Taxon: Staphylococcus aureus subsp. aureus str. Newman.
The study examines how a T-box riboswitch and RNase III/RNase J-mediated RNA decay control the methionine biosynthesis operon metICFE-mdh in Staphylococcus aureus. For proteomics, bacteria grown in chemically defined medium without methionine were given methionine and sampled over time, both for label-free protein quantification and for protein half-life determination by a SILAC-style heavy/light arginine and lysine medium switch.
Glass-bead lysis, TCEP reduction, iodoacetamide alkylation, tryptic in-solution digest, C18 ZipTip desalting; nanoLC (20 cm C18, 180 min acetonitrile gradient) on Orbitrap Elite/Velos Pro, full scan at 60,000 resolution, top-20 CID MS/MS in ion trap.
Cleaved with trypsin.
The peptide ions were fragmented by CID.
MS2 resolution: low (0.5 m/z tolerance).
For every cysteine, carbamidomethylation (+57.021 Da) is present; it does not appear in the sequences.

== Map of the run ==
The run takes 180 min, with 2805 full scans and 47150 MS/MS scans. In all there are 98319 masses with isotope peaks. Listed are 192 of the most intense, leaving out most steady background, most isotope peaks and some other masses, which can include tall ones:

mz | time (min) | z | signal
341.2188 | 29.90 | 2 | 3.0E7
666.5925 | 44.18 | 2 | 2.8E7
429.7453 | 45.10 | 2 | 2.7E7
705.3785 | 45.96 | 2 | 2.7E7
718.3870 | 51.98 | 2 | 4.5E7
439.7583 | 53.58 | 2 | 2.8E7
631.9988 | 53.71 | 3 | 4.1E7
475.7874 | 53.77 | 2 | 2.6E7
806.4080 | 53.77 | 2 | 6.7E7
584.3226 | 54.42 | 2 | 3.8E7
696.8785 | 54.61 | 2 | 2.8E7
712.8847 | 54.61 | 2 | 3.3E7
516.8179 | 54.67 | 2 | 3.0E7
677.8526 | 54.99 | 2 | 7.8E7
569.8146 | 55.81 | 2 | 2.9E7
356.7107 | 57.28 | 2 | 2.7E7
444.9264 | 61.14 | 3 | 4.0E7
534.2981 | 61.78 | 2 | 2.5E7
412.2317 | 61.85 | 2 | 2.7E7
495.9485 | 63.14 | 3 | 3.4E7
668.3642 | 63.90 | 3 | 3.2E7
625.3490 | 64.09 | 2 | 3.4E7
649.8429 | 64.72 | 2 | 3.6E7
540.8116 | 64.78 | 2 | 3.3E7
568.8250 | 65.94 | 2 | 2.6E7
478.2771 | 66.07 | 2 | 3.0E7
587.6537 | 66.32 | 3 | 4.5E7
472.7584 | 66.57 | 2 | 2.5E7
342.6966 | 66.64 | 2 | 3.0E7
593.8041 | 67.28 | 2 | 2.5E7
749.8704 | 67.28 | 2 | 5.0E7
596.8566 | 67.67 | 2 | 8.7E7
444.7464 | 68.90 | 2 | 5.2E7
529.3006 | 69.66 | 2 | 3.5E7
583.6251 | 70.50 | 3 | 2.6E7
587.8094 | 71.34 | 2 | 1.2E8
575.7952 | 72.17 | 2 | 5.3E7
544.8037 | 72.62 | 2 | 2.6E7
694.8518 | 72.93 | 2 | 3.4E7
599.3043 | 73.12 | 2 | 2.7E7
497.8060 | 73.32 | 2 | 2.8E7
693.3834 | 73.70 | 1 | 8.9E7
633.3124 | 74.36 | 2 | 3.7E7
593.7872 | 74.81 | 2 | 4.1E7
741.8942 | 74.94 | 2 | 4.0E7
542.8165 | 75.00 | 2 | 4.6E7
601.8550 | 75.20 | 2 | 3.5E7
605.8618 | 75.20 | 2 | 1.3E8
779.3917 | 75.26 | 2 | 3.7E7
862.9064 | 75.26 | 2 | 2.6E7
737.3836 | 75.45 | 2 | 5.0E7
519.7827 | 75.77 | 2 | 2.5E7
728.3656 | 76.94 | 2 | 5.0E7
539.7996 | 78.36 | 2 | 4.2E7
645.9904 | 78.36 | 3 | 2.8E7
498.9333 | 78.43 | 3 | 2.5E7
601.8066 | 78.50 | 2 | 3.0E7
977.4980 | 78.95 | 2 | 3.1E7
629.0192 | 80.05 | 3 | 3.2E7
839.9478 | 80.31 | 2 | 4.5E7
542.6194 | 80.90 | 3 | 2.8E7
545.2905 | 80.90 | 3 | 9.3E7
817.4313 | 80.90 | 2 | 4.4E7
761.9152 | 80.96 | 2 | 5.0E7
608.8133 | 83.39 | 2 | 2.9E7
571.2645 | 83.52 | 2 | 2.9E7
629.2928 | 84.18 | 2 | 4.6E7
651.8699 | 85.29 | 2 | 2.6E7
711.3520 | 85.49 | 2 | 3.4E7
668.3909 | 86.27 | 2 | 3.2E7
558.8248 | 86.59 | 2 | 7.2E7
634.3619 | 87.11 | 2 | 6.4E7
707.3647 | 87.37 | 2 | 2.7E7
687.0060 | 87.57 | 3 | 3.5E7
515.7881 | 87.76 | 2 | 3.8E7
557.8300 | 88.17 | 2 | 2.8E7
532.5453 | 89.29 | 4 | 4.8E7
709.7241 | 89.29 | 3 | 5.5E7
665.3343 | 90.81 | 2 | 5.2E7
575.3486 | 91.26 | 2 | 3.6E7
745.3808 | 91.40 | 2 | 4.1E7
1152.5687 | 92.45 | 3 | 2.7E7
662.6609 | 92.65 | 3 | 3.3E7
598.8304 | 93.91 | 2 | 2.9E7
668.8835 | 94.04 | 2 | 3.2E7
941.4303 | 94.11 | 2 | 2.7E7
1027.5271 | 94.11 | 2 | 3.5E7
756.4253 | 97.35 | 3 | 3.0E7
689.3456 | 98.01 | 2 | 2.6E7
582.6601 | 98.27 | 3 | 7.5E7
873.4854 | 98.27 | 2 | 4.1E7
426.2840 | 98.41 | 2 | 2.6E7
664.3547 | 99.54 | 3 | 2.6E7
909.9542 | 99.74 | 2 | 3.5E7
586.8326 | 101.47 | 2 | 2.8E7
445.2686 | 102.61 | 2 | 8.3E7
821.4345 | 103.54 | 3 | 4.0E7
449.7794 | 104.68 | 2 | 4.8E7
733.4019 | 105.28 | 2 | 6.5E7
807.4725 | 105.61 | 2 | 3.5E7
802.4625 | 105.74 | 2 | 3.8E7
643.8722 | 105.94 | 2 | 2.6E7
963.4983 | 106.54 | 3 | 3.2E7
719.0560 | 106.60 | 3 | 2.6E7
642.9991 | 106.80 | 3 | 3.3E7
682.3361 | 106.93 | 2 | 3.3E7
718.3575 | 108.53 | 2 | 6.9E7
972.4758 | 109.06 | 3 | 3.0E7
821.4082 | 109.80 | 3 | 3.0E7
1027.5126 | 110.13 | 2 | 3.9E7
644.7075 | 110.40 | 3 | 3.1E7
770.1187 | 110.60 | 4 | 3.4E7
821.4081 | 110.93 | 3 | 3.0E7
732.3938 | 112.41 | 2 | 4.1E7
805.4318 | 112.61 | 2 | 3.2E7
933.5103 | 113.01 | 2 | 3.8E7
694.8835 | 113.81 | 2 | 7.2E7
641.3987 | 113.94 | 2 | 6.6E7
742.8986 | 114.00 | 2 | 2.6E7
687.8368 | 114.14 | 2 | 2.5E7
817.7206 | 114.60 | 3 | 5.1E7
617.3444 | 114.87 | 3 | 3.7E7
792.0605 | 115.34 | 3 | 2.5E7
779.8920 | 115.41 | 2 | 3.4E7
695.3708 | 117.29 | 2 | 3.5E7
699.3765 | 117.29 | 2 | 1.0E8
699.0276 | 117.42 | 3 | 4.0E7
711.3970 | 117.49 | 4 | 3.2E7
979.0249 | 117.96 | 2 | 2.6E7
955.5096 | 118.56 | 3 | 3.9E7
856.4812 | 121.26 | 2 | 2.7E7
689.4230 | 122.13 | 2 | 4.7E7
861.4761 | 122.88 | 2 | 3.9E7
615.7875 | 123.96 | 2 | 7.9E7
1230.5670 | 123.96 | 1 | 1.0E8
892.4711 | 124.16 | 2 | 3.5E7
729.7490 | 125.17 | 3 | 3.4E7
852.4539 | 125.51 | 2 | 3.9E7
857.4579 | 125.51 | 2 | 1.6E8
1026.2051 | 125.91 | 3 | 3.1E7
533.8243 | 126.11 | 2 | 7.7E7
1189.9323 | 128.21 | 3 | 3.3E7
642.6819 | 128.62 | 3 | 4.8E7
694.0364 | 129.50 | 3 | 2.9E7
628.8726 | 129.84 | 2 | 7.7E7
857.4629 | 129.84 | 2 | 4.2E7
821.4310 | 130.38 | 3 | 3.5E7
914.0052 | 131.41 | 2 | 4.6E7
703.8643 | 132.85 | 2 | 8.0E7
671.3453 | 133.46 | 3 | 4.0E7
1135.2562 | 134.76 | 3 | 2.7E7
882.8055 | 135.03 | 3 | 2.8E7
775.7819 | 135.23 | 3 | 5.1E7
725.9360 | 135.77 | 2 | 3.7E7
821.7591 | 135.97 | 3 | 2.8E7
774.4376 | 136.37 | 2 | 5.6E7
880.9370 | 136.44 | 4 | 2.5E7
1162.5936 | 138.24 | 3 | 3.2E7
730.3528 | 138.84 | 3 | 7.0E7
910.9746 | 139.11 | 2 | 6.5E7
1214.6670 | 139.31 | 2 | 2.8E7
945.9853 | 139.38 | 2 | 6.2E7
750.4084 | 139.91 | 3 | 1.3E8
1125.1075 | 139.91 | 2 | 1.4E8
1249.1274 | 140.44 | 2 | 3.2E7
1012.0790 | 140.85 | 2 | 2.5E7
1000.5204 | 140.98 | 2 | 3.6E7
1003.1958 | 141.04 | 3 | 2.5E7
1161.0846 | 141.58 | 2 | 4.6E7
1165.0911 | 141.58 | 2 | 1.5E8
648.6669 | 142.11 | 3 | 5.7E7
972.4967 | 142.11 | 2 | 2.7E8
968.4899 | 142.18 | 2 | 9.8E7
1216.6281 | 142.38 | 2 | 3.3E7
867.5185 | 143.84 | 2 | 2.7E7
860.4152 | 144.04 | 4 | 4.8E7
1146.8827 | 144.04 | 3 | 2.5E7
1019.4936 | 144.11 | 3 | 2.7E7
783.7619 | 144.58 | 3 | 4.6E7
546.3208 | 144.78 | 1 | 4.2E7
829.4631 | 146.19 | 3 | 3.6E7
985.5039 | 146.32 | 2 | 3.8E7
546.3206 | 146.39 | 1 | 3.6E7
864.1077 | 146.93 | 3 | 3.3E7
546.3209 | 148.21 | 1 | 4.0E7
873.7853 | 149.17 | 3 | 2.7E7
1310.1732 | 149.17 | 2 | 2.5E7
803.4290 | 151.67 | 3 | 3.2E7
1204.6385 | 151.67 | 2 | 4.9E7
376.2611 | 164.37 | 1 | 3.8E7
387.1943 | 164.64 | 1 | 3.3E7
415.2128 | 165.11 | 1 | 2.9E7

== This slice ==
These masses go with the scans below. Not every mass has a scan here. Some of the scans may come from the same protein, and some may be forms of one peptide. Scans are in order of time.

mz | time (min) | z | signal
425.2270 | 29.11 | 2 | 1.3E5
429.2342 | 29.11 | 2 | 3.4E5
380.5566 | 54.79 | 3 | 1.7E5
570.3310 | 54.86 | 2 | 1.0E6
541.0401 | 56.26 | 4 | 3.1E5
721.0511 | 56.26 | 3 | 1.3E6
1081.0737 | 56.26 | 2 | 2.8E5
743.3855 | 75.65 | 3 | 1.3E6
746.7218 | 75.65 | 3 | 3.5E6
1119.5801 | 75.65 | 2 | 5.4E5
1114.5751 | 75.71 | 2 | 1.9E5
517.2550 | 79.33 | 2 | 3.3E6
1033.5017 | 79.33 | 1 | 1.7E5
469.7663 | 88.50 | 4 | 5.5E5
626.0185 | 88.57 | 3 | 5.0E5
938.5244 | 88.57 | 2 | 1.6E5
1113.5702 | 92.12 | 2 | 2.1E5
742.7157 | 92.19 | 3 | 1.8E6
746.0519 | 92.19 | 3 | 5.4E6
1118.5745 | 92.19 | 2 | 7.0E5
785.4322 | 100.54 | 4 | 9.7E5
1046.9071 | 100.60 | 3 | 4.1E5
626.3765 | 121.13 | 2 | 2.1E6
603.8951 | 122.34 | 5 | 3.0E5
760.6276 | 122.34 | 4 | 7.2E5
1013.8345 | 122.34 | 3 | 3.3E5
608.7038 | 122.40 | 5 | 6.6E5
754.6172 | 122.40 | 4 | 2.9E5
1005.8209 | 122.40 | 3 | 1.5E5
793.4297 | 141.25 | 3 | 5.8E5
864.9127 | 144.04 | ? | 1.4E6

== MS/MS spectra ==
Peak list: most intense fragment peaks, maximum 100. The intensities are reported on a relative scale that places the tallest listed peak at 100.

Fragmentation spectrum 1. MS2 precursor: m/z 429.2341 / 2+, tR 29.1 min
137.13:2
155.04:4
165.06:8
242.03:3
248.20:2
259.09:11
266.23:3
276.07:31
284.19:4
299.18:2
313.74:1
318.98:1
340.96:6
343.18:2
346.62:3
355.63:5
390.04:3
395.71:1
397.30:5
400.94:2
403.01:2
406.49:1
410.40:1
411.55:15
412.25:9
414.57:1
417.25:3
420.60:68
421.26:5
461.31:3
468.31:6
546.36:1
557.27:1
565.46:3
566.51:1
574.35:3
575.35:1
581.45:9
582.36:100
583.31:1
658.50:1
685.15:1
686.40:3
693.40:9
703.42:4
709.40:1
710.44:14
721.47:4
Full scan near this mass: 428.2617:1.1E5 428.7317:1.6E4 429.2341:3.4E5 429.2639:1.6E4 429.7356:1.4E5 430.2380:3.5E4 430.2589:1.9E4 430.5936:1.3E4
Possible identities:
1. FQNAIEK(+8) (secure)
From: 6-phosphogluconate dehydrogenase, decarboxylating (NWMN_2201, A0A0H3KID5)
Peak annotations:
m/z 155.04: y1
m/z 259.09: b2-NH3
m/z 266.23: y2-H2O
m/z 276.07: b2
m/z 284.19: y2
m/z 355.63: y6(2+)
m/z 397.30: y3
m/z 420.60: prec-H2O(2+)
m/z 461.31: b4
m/z 468.31: y4
m/z 574.35: b5
m/z 575.35: b5 isotope
m/z 582.36: y5
m/z 583.31: y5 isotope
m/z 686.40: b6-NH3
m/z 693.40: y6-NH3
m/z 703.42: b6
m/z 710.44: y6

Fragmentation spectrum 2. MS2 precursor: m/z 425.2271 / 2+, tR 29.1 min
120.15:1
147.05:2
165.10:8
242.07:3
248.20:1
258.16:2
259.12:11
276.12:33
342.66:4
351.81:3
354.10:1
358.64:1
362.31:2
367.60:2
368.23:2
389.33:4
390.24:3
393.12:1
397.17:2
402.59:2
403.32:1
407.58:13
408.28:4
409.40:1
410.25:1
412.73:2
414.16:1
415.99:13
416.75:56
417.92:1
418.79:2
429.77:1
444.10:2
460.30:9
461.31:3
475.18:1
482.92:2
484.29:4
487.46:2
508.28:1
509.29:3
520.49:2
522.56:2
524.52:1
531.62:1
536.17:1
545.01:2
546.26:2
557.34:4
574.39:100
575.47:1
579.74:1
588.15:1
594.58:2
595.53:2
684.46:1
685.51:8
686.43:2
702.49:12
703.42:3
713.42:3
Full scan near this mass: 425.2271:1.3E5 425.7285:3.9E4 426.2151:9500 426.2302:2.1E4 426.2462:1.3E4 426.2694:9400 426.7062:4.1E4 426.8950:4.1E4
Compared with scan 1, the neutral mass is about 8.01 Da lighter. Recurring here: scan 1's b4 and b6. Moved by the same mass: that scan's y1 to 147.05, y3 to 389.33, y4 to 460.30, y5 to 574.39, y6 to 702.49.
Possible identities:
1. FQNAIEK (secure)
From: 6-phosphogluconate dehydrogenase, decarboxylating (NWMN_2201, A0A0H3KID5)
Peak annotations:
m/z 147.05: y1
m/z 259.12: b2-NH3 or y2-NH3
m/z 276.12: b2 or y2
m/z 351.81: y6(2+)
m/z 362.31: a3
m/z 389.33: y3
m/z 390.24: b3
m/z 415.99: prec-H2O(2+)
m/z 460.30: y4
m/z 461.31: b4
m/z 574.39: y5
m/z 575.47: y5 isotope
m/z 685.51: y6-NH3 or b6-H2O
m/z 702.49: y6
m/z 703.42: b6

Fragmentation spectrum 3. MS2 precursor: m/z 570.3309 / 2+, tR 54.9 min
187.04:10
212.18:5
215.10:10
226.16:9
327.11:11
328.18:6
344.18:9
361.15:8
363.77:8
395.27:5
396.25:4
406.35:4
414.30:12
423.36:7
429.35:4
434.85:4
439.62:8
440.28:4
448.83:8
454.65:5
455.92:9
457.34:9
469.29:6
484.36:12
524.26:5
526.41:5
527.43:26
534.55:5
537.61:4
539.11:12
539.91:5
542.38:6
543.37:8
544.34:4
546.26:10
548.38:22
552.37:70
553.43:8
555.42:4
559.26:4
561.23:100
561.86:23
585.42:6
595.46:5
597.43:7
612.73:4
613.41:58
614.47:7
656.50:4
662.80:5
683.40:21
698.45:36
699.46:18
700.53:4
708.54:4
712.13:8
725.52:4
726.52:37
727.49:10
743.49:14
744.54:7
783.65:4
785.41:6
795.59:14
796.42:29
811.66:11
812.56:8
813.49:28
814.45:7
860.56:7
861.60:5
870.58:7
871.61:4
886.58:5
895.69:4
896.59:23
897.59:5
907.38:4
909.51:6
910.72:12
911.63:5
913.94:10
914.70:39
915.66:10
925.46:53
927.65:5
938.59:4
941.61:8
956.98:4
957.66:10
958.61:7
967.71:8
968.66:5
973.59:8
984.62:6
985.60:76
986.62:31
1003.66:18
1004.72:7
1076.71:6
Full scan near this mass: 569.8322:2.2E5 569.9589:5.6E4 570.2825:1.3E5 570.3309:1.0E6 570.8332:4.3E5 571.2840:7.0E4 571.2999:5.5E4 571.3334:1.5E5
Possible identities:
1. R(+10)LGFELSTAK(+8) (secure)
From: 6-phosphogluconate dehydrogenase, decarboxylating (NWMN_2201, A0A0H3KID5)
Peak annotations:
m/z 226.16: y2
m/z 414.30: y4
m/z 484.36: b4
m/z 527.43: y5
m/z 561.23: prec-H2O(2+)
m/z 585.42: a5
m/z 595.46: b5-H2O
m/z 613.41: b5
m/z 614.47: b5 isotope
m/z 656.50: y6
m/z 708.54: b6-H2O
m/z 726.52: b6
m/z 727.49: b6 isotope
m/z 795.59: b7-H2O
m/z 796.42: b7-NH3
m/z 813.49: b7
m/z 814.45: b7 isotope
m/z 860.56: y8
m/z 861.60: y8 isotope
m/z 886.58: a8
m/z 896.59: b8-H2O
m/z 914.70: b8
m/z 915.66: b8 isotope
m/z 973.59: y9
m/z 985.60: b9
m/z 986.62: b9 isotope

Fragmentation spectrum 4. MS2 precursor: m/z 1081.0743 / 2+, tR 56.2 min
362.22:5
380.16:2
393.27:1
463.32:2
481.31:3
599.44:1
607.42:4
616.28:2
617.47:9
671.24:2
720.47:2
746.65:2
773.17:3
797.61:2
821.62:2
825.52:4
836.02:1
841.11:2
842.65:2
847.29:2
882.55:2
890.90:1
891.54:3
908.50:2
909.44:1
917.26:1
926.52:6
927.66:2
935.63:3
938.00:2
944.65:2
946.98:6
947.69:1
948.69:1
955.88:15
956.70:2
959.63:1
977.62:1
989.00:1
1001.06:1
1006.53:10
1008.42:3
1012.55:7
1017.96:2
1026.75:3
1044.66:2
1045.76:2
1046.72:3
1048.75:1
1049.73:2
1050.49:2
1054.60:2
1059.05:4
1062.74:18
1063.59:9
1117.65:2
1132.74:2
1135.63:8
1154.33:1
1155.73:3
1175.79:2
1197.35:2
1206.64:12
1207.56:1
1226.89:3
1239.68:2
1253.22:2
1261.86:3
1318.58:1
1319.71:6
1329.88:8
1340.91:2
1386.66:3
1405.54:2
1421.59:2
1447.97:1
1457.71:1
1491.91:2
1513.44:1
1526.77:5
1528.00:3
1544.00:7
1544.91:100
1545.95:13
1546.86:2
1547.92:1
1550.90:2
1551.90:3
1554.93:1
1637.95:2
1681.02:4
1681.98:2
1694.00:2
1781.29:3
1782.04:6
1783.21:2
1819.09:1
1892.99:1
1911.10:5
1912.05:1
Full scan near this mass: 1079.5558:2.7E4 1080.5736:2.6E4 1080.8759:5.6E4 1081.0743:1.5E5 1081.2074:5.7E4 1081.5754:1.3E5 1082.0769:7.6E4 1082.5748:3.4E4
Possible identities:
1. HIETK(+8)PQLAEANTLTYGTR(+10) (secure)
From: 6-phosphogluconate dehydrogenase, decarboxylating (NWMN_2201, A0A0H3KID5)
Peak annotations:
m/z 362.22: b3-H2O
m/z 463.32: b4-H2O
m/z 481.31: b4
m/z 607.42: y5
m/z 617.47: b5
m/z 773.17: y14(2+)
m/z 825.52: b7-NH3
m/z 891.54: y16(2+)
m/z 935.63: y8
m/z 955.88: y17(2+) or b8
m/z 1006.53: y9
m/z 1012.55: y18(2+)
m/z 1026.75: b9
m/z 1135.63: y10
m/z 1155.73: b10
m/z 1206.64: y11
m/z 1207.56: y11 isotope
m/z 1226.89: b11
m/z 1319.71: y12
m/z 1544.91: y14
m/z 1545.95: y14 isotope
m/z 1681.02: y15
m/z 1681.98: y15 isotope
m/z 1782.04: y16
m/z 1783.21: y16 isotope
m/z 1911.10: y17
m/z 1912.05: y17 isotope

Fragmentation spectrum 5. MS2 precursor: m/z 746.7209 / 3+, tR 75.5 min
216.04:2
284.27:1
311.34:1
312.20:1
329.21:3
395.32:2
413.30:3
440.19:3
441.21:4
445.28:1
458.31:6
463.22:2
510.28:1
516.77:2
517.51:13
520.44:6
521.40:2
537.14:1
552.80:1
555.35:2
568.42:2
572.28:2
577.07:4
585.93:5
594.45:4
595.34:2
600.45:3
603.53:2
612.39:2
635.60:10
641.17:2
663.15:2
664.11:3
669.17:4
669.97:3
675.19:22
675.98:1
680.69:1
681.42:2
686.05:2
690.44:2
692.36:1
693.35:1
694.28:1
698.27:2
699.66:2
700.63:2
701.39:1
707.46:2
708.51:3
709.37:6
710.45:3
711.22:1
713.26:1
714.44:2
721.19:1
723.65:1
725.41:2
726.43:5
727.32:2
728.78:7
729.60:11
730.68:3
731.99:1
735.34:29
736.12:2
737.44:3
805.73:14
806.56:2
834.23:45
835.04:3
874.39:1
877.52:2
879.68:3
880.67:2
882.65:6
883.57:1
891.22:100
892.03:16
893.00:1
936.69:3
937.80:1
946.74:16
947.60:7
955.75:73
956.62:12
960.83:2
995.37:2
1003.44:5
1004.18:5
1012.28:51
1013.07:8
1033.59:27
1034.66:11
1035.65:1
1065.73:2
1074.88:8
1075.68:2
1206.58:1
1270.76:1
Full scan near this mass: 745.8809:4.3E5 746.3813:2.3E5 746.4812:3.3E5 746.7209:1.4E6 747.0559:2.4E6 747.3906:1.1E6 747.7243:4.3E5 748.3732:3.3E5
Possible identities:
1. TNLENGNPEVHPGPTLLNVGR(+10) (secure)
From: 6-phosphogluconate dehydrogenase, decarboxylating (NWMN_2201, A0A0H3KID5)
Peak annotations:
m/z 329.21: b3
m/z 441.21: b4-NH3
m/z 458.31: b4
m/z 517.51: y10(2+)
m/z 568.42: y5
m/z 585.93: y11(2+)
m/z 603.53: b11(2+)
m/z 635.60: y12(2+)
m/z 675.19: y19(3+)
m/z 681.42: y6
m/z 725.41: b7-H2O
m/z 728.78: b14(2+)
m/z 805.73: y15(2+)
m/z 834.23: y16(2+)
m/z 879.68: y8
m/z 880.67: y8 isotope
m/z 891.22: y17(2+)
m/z 936.69: y9
m/z 937.80: y9 isotope
m/z 946.74: y18-H2O(2+)
m/z 955.75: y18(2+)
m/z 1012.28: y19(2+)
m/z 1033.59: y10
m/z 1034.66: y10 isotope

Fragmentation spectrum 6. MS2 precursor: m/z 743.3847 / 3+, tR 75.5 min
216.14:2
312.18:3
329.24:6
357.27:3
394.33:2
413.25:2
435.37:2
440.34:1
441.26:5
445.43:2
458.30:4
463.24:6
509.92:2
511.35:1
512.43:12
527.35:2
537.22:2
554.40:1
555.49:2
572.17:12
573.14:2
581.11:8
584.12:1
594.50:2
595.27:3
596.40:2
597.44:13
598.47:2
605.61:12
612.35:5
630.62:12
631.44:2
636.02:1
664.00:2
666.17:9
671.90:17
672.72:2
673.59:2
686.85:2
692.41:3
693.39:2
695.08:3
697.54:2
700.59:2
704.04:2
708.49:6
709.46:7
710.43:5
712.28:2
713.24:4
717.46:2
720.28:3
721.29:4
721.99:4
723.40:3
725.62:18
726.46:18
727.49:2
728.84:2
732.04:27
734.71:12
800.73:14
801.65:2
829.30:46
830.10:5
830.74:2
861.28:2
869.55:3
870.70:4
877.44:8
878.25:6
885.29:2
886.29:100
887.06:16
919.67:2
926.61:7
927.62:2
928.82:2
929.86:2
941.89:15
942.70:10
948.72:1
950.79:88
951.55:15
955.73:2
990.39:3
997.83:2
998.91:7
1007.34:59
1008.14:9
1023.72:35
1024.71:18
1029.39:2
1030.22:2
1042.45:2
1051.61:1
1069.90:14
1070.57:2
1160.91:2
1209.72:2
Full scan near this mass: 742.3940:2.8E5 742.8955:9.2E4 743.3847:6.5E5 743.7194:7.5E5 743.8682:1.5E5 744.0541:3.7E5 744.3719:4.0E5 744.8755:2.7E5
Against scan 5, the neutral mass is about 10.01 Da lighter. The peaks in common include scan 5's b3 and b4. Moved by the same mass, divided by the ion's charge: scan 5's y8 to 869.55, y9 to 926.61, y10 to 1023.72, y10(2+) to 512.43, y11(2+) to 581.11.
Possible identities:
1. TNLENGNPEVHPGPTLLNVGR (secure)
From: 6-phosphogluconate dehydrogenase, decarboxylating (NWMN_2201, A0A0H3KID5)
Peak annotations:
m/z 329.24: b3
m/z 441.26: b4-NH3
m/z 445.43: y4
m/z 458.30: b4
m/z 512.43: y10(2+)
m/z 572.17: b5 or y11-H2O(2+)
m/z 581.11: y11(2+)
m/z 612.35: b6-NH3
m/z 630.62: y12(2+)
m/z 695.08: y13(2+)
m/z 734.71: y14-H2O(2+)
m/z 800.73: y15(2+)
m/z 829.30: y16(2+)
m/z 869.55: y8
m/z 886.29: y17(2+)
m/z 926.61: y9
m/z 927.62: y9 isotope
m/z 950.79: y18(2+)
m/z 1007.34: y19(2+)
m/z 1023.72: y10
m/z 1024.71: y10 isotope

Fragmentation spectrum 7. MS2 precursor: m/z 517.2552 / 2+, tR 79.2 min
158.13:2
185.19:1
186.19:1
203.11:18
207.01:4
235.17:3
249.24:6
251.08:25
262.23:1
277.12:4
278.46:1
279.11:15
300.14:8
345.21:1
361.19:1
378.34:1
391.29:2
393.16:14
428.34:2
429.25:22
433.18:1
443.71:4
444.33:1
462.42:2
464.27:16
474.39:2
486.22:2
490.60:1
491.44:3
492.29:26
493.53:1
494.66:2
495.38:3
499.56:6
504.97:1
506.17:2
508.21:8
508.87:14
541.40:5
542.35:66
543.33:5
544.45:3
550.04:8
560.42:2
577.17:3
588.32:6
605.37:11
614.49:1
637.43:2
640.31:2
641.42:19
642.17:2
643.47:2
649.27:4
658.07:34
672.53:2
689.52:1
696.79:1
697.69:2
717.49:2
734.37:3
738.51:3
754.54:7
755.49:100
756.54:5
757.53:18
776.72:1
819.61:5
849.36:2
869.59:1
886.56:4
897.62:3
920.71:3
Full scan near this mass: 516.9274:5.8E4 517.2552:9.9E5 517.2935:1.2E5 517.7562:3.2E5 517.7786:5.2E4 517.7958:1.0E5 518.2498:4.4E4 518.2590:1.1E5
Possible identities:
1. FMNVLEDR(+10) (secure)
From: 6-phosphogluconate dehydrogenase, decarboxylating (NWMN_2201, A0A0H3KID5)
Peak annotations:
m/z 251.08: a2
m/z 279.11: b2
m/z 300.14: y2
m/z 393.16: b3
m/z 429.25: y3
m/z 464.27: a4
m/z 492.29: b4
m/z 508.21: prec-H2O(2+)
m/z 542.35: y4
m/z 543.33: y4 isotope
m/z 588.32: b5-NH3
m/z 605.37: b5
m/z 641.42: y5
m/z 717.49: b6-NH3
m/z 734.37: b6
m/z 738.51: y6-NH3
m/z 755.49: y6
m/z 756.54: y6 isotope
m/z 886.56: y7

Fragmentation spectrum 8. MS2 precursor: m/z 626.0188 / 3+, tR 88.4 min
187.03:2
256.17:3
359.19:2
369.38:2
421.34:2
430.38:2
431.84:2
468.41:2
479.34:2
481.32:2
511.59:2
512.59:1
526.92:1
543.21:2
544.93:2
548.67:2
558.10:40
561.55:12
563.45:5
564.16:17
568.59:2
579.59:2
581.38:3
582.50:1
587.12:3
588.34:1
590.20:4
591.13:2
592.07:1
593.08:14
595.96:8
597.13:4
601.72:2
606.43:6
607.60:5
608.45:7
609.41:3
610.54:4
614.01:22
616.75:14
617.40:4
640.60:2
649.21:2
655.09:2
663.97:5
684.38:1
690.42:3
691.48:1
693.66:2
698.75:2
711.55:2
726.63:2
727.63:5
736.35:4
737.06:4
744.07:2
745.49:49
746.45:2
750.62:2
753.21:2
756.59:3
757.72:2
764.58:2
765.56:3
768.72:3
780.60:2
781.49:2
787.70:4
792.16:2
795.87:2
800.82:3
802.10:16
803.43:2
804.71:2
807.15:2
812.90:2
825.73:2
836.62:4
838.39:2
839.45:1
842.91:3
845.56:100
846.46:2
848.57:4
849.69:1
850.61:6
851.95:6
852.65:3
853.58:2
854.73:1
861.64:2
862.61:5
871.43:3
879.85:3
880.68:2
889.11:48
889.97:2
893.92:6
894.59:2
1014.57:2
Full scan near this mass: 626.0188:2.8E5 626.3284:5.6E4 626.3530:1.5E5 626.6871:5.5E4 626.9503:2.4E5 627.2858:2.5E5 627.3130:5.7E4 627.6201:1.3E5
Possible identities:
1. VSSIYDHLVK(+8)EESLIK(+8) (secure)
From: 6-phosphogluconate dehydrogenase, decarboxylating (NWMN_2201, A0A0H3KID5)
Peak annotations:
m/z 256.17: b3-H2O
m/z 481.32: y8(2+)
m/z 558.10: y14-H2O(3+)
m/z 564.16: y14(3+)
m/z 593.08: y15(3+)
m/z 606.43: y10(2+)
m/z 663.97: y11(2+)
m/z 745.49: y12(2+)
m/z 802.10: y13(2+)
m/z 845.56: y14(2+)
m/z 861.64: b15(2+)
m/z 862.61: y7
m/z 889.11: y15(2+)

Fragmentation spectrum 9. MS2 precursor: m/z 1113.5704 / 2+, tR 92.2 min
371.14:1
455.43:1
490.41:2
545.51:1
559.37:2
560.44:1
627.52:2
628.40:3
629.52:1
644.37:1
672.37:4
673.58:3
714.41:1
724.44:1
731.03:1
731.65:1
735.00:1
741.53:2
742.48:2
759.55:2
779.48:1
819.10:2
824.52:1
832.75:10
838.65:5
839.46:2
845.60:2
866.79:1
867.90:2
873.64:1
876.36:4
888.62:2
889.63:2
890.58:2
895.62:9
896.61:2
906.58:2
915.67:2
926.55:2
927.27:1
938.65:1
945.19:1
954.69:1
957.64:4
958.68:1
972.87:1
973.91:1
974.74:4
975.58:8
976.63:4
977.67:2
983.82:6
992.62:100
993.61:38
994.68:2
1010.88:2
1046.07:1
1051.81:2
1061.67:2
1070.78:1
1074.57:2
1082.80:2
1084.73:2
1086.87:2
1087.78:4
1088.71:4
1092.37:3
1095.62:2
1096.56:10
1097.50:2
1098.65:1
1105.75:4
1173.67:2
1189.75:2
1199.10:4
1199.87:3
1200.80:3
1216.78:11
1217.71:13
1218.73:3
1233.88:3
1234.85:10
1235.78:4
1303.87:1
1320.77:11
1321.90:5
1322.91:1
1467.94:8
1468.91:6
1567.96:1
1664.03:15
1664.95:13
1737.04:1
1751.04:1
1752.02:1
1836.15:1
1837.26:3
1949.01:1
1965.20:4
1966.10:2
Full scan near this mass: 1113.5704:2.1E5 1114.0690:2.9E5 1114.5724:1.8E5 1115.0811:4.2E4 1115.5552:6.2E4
Possible identities:
1. LFNTSPVFSQIPGPNHVESR (secure)
From: 6-phosphogluconate dehydrogenase, decarboxylating (NWMN_2201, A0A0H3KID5)
Peak annotations:
m/z 832.75: y15(2+)
m/z 838.65: y7
m/z 839.46: y7 isotope
m/z 876.36: y16(2+)
m/z 888.62: b8-H2O
m/z 895.62: y8
m/z 896.61: y8 isotope
m/z 975.58: y9-NH3 or b9-H2O
m/z 983.82: y18(2+)
m/z 992.62: y9
m/z 1087.78: y10-H2O
m/z 1105.75: y10
m/z 1216.78: b11-H2O or y11-NH3
m/z 1217.71: b11-NH3
m/z 1218.73: b11-NH3 isotope
m/z 1233.88: y11
m/z 1234.85: b11
m/z 1235.78: b11 isotope
m/z 1320.77: y12
m/z 1321.90: y12 isotope
m/z 1664.03: y15
m/z 1664.95: y15 isotope
m/z 1965.20: b18

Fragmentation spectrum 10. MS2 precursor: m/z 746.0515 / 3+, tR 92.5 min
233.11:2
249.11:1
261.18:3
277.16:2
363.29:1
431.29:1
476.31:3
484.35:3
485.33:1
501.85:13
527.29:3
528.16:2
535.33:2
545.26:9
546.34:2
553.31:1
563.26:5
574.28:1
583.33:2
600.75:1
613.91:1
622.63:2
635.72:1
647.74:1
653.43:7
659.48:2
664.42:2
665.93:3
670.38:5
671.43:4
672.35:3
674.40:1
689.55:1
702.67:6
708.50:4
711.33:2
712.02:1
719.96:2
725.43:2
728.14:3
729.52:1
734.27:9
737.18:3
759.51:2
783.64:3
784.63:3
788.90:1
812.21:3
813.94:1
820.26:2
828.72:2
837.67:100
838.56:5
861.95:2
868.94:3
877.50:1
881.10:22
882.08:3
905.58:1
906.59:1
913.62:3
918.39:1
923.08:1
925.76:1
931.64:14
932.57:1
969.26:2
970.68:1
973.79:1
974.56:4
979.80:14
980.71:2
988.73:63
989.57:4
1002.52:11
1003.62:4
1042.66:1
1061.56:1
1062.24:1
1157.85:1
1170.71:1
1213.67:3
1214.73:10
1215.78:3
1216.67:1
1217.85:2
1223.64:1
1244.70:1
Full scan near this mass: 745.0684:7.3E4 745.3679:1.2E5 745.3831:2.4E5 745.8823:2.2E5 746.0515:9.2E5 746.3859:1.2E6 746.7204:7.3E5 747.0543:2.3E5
Compared with scan 9, the neutral mass is about 10.01 Da heavier. Shifted by that mass, divided by the ion's charge: scan 9's y9 to 1002.52, y15(2+) to 837.67, y16(2+) to 881.10, y18(2+) to 988.73.
Possible identities:
1. LFNTSPVFSQIPGPNHVESR(+10) (secure)
From: 6-phosphogluconate dehydrogenase, decarboxylating (NWMN_2201, A0A0H3KID5)
Peak annotations:
m/z 261.18: b2
m/z 476.31: b4
m/z 501.85: y9(2+)
m/z 545.26: b5-H2O
m/z 563.26: b5
m/z 665.93: y12(2+)
m/z 708.50: y19(3+)
m/z 734.27: y6-NH3 or b14-H2O(2+)
m/z 837.67: y15(2+)
m/z 868.94: b16(2+)
m/z 881.10: y16(2+)
m/z 931.64: y17(2+)
m/z 979.80: y18-H2O(2+) or y18-NH3(2+)
m/z 988.73: y18(2+)
m/z 1002.52: y9
m/z 1003.62: y9 isotope

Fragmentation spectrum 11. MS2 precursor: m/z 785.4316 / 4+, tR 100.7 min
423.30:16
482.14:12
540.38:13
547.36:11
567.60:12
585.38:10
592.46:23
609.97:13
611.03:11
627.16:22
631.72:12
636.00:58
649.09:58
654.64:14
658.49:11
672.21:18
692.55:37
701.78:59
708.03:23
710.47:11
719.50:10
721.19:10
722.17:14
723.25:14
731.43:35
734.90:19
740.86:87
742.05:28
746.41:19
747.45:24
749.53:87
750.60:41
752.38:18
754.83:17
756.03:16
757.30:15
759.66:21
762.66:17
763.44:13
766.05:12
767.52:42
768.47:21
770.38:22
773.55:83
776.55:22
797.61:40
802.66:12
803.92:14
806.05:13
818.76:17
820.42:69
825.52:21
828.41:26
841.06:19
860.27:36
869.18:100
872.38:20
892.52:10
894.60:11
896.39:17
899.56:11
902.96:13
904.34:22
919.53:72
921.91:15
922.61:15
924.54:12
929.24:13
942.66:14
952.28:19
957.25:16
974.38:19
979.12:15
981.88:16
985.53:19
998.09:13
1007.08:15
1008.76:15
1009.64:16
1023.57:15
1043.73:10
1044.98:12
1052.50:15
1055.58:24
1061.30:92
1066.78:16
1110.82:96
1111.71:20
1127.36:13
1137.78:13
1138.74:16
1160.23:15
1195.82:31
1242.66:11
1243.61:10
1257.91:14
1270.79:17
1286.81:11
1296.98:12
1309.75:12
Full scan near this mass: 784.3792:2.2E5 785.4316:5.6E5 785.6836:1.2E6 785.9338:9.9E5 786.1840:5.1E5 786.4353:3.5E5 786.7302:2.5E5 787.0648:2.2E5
Possible identities:
1. ALVQIHHGGAQALPELTPDGDVVAPSPISLK(+8) (probable)
From: NADH-dependent flavin oxidoreductase (NWMN_0826, A0A0H3KBS1)
Peak annotations:
m/z 592.46: b12(2+)
m/z 649.09: b13(2+)
m/z 740.86: b22(3+)
m/z 749.53: y7
m/z 750.60: y7 isotope
m/z 752.38: y15(2+)
m/z 797.61: b24(3+)
m/z 818.76: b16(2+)
m/z 820.42: y8
m/z 869.18: b17(2+)
m/z 919.53: y9
m/z 921.91: y18(2+)
m/z 1061.30: b21(2+)
m/z 1110.82: b22(2+)
m/z 1160.23: b23(2+)
m/z 1195.82: b24(2+)

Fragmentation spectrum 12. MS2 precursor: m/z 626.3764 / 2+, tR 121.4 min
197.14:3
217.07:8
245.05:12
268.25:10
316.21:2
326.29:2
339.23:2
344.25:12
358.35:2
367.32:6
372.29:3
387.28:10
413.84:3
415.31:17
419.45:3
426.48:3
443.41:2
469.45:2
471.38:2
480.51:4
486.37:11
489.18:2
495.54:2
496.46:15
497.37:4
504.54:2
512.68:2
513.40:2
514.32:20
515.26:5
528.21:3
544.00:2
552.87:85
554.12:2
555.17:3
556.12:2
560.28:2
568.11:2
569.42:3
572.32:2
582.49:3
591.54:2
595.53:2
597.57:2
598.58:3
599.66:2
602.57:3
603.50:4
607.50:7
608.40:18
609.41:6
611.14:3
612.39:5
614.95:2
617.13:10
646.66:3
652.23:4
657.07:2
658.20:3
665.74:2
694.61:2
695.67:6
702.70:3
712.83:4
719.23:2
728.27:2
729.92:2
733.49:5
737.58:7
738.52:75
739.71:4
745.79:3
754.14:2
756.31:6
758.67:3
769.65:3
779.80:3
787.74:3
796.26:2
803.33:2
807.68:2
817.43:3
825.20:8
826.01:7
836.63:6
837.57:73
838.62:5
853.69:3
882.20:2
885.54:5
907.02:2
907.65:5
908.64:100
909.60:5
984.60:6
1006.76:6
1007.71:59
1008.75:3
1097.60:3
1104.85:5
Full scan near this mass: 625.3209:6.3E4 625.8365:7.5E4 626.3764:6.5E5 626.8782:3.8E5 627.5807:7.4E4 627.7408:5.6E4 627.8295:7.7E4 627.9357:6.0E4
Possible identities:
1. FPVAVIEEVLK(+8) (secure)
From: NADH-dependent flavin oxidoreductase (NWMN_0826, A0A0H3KBS1)
Peak annotations:
m/z 245.05: b2
m/z 268.25: y2
m/z 316.21: a3
m/z 326.29: b3-H2O
m/z 344.25: b3
m/z 367.32: y3
m/z 387.28: a4
m/z 415.31: b4
m/z 486.37: a5
m/z 496.46: y4
m/z 497.37: y4 isotope
m/z 514.32: b5
m/z 515.26: b5 isotope
m/z 552.87: y10(2+)
m/z 607.50: y5-H2O
m/z 608.40: y5-NH3
m/z 617.13: prec-H2O(2+)
m/z 738.52: y6
m/z 739.71: y6 isotope
m/z 837.57: y7
m/z 838.62: y7 isotope
m/z 885.54: b8
m/z 908.64: y8
m/z 909.60: y8 isotope
m/z 984.60: b9
m/z 1007.71: y9
m/z 1008.75: y9 isotope
m/z 1097.60: b10

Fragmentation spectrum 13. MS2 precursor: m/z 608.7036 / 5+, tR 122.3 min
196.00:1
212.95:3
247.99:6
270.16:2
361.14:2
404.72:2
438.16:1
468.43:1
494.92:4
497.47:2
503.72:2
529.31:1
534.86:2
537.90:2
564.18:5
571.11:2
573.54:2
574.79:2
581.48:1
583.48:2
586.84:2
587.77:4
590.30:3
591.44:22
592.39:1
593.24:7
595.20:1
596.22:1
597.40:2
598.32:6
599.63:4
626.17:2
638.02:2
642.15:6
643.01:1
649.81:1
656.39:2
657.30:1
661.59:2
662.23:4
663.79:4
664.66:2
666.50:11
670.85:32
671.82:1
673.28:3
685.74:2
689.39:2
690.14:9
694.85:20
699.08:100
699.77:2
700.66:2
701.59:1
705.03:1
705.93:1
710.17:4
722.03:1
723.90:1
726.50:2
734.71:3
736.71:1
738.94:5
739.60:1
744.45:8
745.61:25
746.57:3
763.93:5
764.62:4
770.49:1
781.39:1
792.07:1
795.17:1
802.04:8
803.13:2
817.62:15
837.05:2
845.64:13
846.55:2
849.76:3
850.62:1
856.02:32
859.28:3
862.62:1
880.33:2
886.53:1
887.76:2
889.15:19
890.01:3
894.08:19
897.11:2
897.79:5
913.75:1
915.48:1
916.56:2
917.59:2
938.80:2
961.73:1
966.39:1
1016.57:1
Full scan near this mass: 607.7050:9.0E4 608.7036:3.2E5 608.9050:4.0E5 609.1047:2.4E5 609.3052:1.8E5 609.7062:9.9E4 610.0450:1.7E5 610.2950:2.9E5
Against scan 8, the neutral mass is about 1163.45 Da heavier. Recurring here: that scan's y12(2+), y13(2+), y14(2+) and y15(2+).
Possible identities:
1. SCLNDCYDK(+8)VSSIYDHLVK(+8)EESLIK(+8) (secure)
From: 6-phosphogluconate dehydrogenase, decarboxylating (NWMN_2201, A0A0H3KID5)
Peak annotations:
m/z 247.99: b2
m/z 590.30: b5
m/z 597.40: y5
m/z 745.61: y12(2+)
m/z 802.04: y13(2+)
m/z 817.62: y20(3+)
m/z 845.64: y14(2+)
m/z 856.02: y21(3+)
m/z 889.15: y15(2+)
m/z 894.08: y22(3+)

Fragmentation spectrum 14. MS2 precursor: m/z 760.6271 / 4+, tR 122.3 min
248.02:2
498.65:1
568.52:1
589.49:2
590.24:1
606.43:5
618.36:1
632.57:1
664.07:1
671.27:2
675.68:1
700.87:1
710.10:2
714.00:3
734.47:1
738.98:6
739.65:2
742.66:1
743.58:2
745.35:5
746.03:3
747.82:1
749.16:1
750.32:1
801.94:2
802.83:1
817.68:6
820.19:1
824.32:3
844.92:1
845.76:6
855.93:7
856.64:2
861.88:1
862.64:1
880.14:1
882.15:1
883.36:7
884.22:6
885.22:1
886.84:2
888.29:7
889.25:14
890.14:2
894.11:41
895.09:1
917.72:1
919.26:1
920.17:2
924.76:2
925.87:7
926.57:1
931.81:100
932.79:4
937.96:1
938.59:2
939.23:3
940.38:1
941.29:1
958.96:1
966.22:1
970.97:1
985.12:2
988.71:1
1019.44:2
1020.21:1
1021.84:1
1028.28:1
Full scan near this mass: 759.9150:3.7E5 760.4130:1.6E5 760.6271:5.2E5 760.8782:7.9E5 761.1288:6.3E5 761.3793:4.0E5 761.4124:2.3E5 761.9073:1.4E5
The same neutral mass as scan 13, at another charge and at about the same time. Recurring here: that scan's y12(2+), y14(2+), y15(2+), y20(3+), y21(3+) and y22(3+).
Possible identities:
1. SCLNDCYDK(+8)VSSIYDHLVK(+8)EESLIK(+8) (secure)
From: 6-phosphogluconate dehydrogenase, decarboxylating (NWMN_2201, A0A0H3KID5)
Peak annotations:
m/z 606.43: y10(2+)
m/z 745.35: y12(2+)
m/z 817.68: y20(3+)
m/z 845.76: y14(2+)
m/z 855.93: y21(3+)
m/z 889.25: y15(2+)
m/z 894.11: y22(3+)
m/z 931.81: y23(3+)
m/z 938.59: y16(2+)

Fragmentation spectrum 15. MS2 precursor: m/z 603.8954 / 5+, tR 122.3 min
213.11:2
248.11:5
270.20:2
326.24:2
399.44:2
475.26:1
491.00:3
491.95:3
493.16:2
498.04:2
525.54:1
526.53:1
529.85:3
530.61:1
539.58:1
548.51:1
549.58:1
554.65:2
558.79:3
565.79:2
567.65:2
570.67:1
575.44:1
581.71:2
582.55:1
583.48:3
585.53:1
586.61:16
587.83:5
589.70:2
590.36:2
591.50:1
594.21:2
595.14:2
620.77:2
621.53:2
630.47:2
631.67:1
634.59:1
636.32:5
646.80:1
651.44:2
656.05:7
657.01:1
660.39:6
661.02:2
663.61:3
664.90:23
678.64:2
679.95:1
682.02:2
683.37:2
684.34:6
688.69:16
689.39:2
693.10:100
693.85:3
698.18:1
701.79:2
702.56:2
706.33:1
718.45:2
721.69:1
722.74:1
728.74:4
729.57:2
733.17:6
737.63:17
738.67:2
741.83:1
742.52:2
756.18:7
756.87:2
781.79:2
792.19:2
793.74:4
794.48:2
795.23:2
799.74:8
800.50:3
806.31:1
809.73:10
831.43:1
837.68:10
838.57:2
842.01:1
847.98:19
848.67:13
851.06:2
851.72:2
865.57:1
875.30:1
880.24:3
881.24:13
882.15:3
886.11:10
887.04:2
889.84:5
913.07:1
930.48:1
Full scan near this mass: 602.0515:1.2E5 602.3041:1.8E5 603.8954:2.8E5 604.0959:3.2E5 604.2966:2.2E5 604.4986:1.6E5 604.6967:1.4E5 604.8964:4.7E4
Against scan 13, this peptide measures about 24.04 Da lighter. The peaks in common include scan 13's b2. Shifted by that mass, divided by the ion's charge: that scan's y21(3+) to 847.98, y22(3+) to 886.11.
Possible identities:
1. SCLNDCYDKVSSIYDHLVKEESLIK (secure)
From: 6-phosphogluconate dehydrogenase, decarboxylating (NWMN_2201, A0A0H3KID5)
Peak annotations:
m/z 248.11: b2
m/z 737.63: y12(2+)
m/z 809.73: y20(3+) or b20(3+)
m/z 837.68: y14(2+)
m/z 847.98: y21(3+)
m/z 881.24: y15(2+)
m/z 886.11: y22(3+)

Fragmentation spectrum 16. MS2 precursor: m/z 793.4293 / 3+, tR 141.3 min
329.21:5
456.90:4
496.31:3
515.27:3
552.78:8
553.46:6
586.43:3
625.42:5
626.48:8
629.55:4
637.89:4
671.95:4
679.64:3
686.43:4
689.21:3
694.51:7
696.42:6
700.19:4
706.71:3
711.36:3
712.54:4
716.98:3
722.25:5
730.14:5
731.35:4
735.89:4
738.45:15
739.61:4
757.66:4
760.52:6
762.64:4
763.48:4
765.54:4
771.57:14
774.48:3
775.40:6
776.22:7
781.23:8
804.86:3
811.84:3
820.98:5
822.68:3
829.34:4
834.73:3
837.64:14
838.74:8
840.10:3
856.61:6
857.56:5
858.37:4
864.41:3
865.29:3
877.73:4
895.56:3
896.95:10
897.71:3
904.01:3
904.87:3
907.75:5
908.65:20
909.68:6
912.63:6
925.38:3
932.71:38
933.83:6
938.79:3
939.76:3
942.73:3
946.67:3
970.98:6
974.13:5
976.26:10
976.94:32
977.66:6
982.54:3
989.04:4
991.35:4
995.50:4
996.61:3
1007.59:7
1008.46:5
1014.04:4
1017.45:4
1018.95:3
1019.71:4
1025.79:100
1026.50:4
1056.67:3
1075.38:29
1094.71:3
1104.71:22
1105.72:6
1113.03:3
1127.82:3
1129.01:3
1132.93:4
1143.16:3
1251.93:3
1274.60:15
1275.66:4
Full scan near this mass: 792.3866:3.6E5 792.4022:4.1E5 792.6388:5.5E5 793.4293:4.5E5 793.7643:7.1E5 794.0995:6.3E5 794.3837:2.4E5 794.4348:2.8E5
Relative to scan 12, this peptide measures about 1126.53 Da heavier. Recurring here: scan 12's y4, y6, y7, y8, y9 and y10(2+).
Possible identities:
1. NDVWANQYK(+8)FPVAVIEEVLK(+8) (secure)
From: NADH-dependent flavin oxidoreductase (NWMN_0826, A0A0H3KBS1)
Peak annotations:
m/z 329.21: b3
m/z 496.31: y4
m/z 515.27: b4
m/z 552.78: y10(2+)
m/z 625.42: y5
m/z 626.48: y11(2+)
m/z 738.45: y6
m/z 739.61: y6 isotope
m/z 771.57: b13(2+)
m/z 837.64: y7
m/z 838.74: y7 isotope
m/z 896.95: y15(2+)
m/z 908.65: y8
m/z 909.68: y8 isotope
m/z 932.71: y16(2+)
m/z 991.35: b8
m/z 1007.59: y9
m/z 1008.46: y9 isotope
m/z 1025.79: y17(2+)
m/z 1075.38: y18(2+)
m/z 1104.71: y10
m/z 1105.72: y10 isotope
m/z 1274.60: b10
m/z 1275.66: b10 isotope

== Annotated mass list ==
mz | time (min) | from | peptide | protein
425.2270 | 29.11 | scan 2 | FQNAIEK | 6-phosphogluconate dehydrogenase, decarboxylating (A0A0H3KID5)
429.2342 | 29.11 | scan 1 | FQNAIEK(+8) | 6-phosphogluconate dehydrogenase, decarboxylating (A0A0H3KID5)
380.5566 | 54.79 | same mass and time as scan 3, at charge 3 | R(+10)LGFELSTAK(+8) | 6-phosphogluconate dehydrogenase, decarboxylating (A0A0H3KID5)
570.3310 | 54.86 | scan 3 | R(+10)LGFELSTAK(+8) | 6-phosphogluconate dehydrogenase, decarboxylating (A0A0H3KID5)
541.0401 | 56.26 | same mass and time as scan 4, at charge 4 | HIETK(+8)PQLAEANTLTYGTR(+10) | 6-phosphogluconate dehydrogenase, decarboxylating (A0A0H3KID5)
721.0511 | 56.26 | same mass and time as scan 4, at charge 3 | HIETK(+8)PQLAEANTLTYGTR(+10) | 6-phosphogluconate dehydrogenase, decarboxylating (A0A0H3KID5)
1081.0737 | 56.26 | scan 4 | HIETK(+8)PQLAEANTLTYGTR(+10) | 6-phosphogluconate dehydrogenase, decarboxylating (A0A0H3KID5)
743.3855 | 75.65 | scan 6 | TNLENGNPEVHPGPTLLNVGR | 6-phosphogluconate dehydrogenase, decarboxylating (A0A0H3KID5)
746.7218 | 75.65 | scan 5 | TNLENGNPEVHPGPTLLNVGR(+10) | 6-phosphogluconate dehydrogenase, decarboxylating (A0A0H3KID5)
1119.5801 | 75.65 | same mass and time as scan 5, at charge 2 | TNLENGNPEVHPGPTLLNVGR(+10) | 6-phosphogluconate dehydrogenase, decarboxylating (A0A0H3KID5)
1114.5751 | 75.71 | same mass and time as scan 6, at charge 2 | TNLENGNPEVHPGPTLLNVGR | 6-phosphogluconate dehydrogenase, decarboxylating (A0A0H3KID5)
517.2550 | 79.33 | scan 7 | FMNVLEDR(+10) | 6-phosphogluconate dehydrogenase, decarboxylating (A0A0H3KID5)
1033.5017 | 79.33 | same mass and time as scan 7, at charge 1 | FMNVLEDR(+10) | 6-phosphogluconate dehydrogenase, decarboxylating (A0A0H3KID5)
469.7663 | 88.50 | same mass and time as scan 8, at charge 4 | VSSIYDHLVK(+8)EESLIK(+8) | 6-phosphogluconate dehydrogenase, decarboxylating (A0A0H3KID5)
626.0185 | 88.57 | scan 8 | VSSIYDHLVK(+8)EESLIK(+8) | 6-phosphogluconate dehydrogenase, decarboxylating (A0A0H3KID5)
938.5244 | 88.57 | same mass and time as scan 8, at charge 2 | VSSIYDHLVK(+8)EESLIK(+8) | 6-phosphogluconate dehydrogenase, decarboxylating (A0A0H3KID5)
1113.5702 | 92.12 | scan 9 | LFNTSPVFSQIPGPNHVESR | 6-phosphogluconate dehydrogenase, decarboxylating (A0A0H3KID5)
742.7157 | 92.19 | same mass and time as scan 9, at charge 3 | LFNTSPVFSQIPGPNHVESR | 6-phosphogluconate dehydrogenase, decarboxylating (A0A0H3KID5)
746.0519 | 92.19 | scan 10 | LFNTSPVFSQIPGPNHVESR(+10) | 6-phosphogluconate dehydrogenase, decarboxylating (A0A0H3KID5)
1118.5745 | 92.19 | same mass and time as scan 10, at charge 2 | LFNTSPVFSQIPGPNHVESR(+10) | 6-phosphogluconate dehydrogenase, decarboxylating (A0A0H3KID5)
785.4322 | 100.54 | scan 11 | ALVQIHHGGAQALPELTPDGDVVAPSPISLK(+8) | NADH-dependent flavin oxidoreductase (A0A0H3KBS1)
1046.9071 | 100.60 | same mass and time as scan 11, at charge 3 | ALVQIHHGGAQALPELTPDGDVVAPSPISLK(+8) | NADH-dependent flavin oxidoreductase (A0A0H3KBS1)
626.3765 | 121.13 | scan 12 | FPVAVIEEVLK(+8) | NADH-dependent flavin oxidoreductase (A0A0H3KBS1)
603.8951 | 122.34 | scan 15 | SCLNDCYDKVSSIYDHLVKEESLIK | 6-phosphogluconate dehydrogenase, decarboxylating (A0A0H3KID5)
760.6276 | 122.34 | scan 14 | SCLNDCYDK(+8)VSSIYDHLVK(+8)EESLIK(+8) | 6-phosphogluconate dehydrogenase, decarboxylating (A0A0H3KID5)
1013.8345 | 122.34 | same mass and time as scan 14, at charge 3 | SCLNDCYDK(+8)VSSIYDHLVK(+8)EESLIK(+8) | 6-phosphogluconate dehydrogenase, decarboxylating (A0A0H3KID5)
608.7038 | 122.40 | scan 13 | SCLNDCYDK(+8)VSSIYDHLVK(+8)EESLIK(+8) | 6-phosphogluconate dehydrogenase, decarboxylating (A0A0H3KID5)
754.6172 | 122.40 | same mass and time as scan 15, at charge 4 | SCLNDCYDKVSSIYDHLVKEESLIK | 6-phosphogluconate dehydrogenase, decarboxylating (A0A0H3KID5)
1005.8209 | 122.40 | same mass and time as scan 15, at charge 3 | SCLNDCYDKVSSIYDHLVKEESLIK | 6-phosphogluconate dehydrogenase, decarboxylating (A0A0H3KID5)
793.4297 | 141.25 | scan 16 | NDVWANQYK(+8)FPVAVIEEVLK(+8) | NADH-dependent flavin oxidoreductase (A0A0H3KBS1)
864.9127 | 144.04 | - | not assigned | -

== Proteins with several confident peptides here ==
- Scans 1, 2, 3, 4, 5, 6, 7, 8, 9, 10, 13, 14 and 15: 8 peptides of 6-phosphogluconate dehydrogenase, decarboxylating (NWMN_2201, A0A0H3KID5). These scans cover residues 38-44, 116-142, 167-212, 247-256 and 277-296 of its 360 residues.
- Scans 11, 12 and 16: 3 peptides of NADH-dependent flavin oxidoreductase (NWMN_0826, A0A0H3KBS1). These scans cover residues 101-131 and 193-212 of its 375 residues.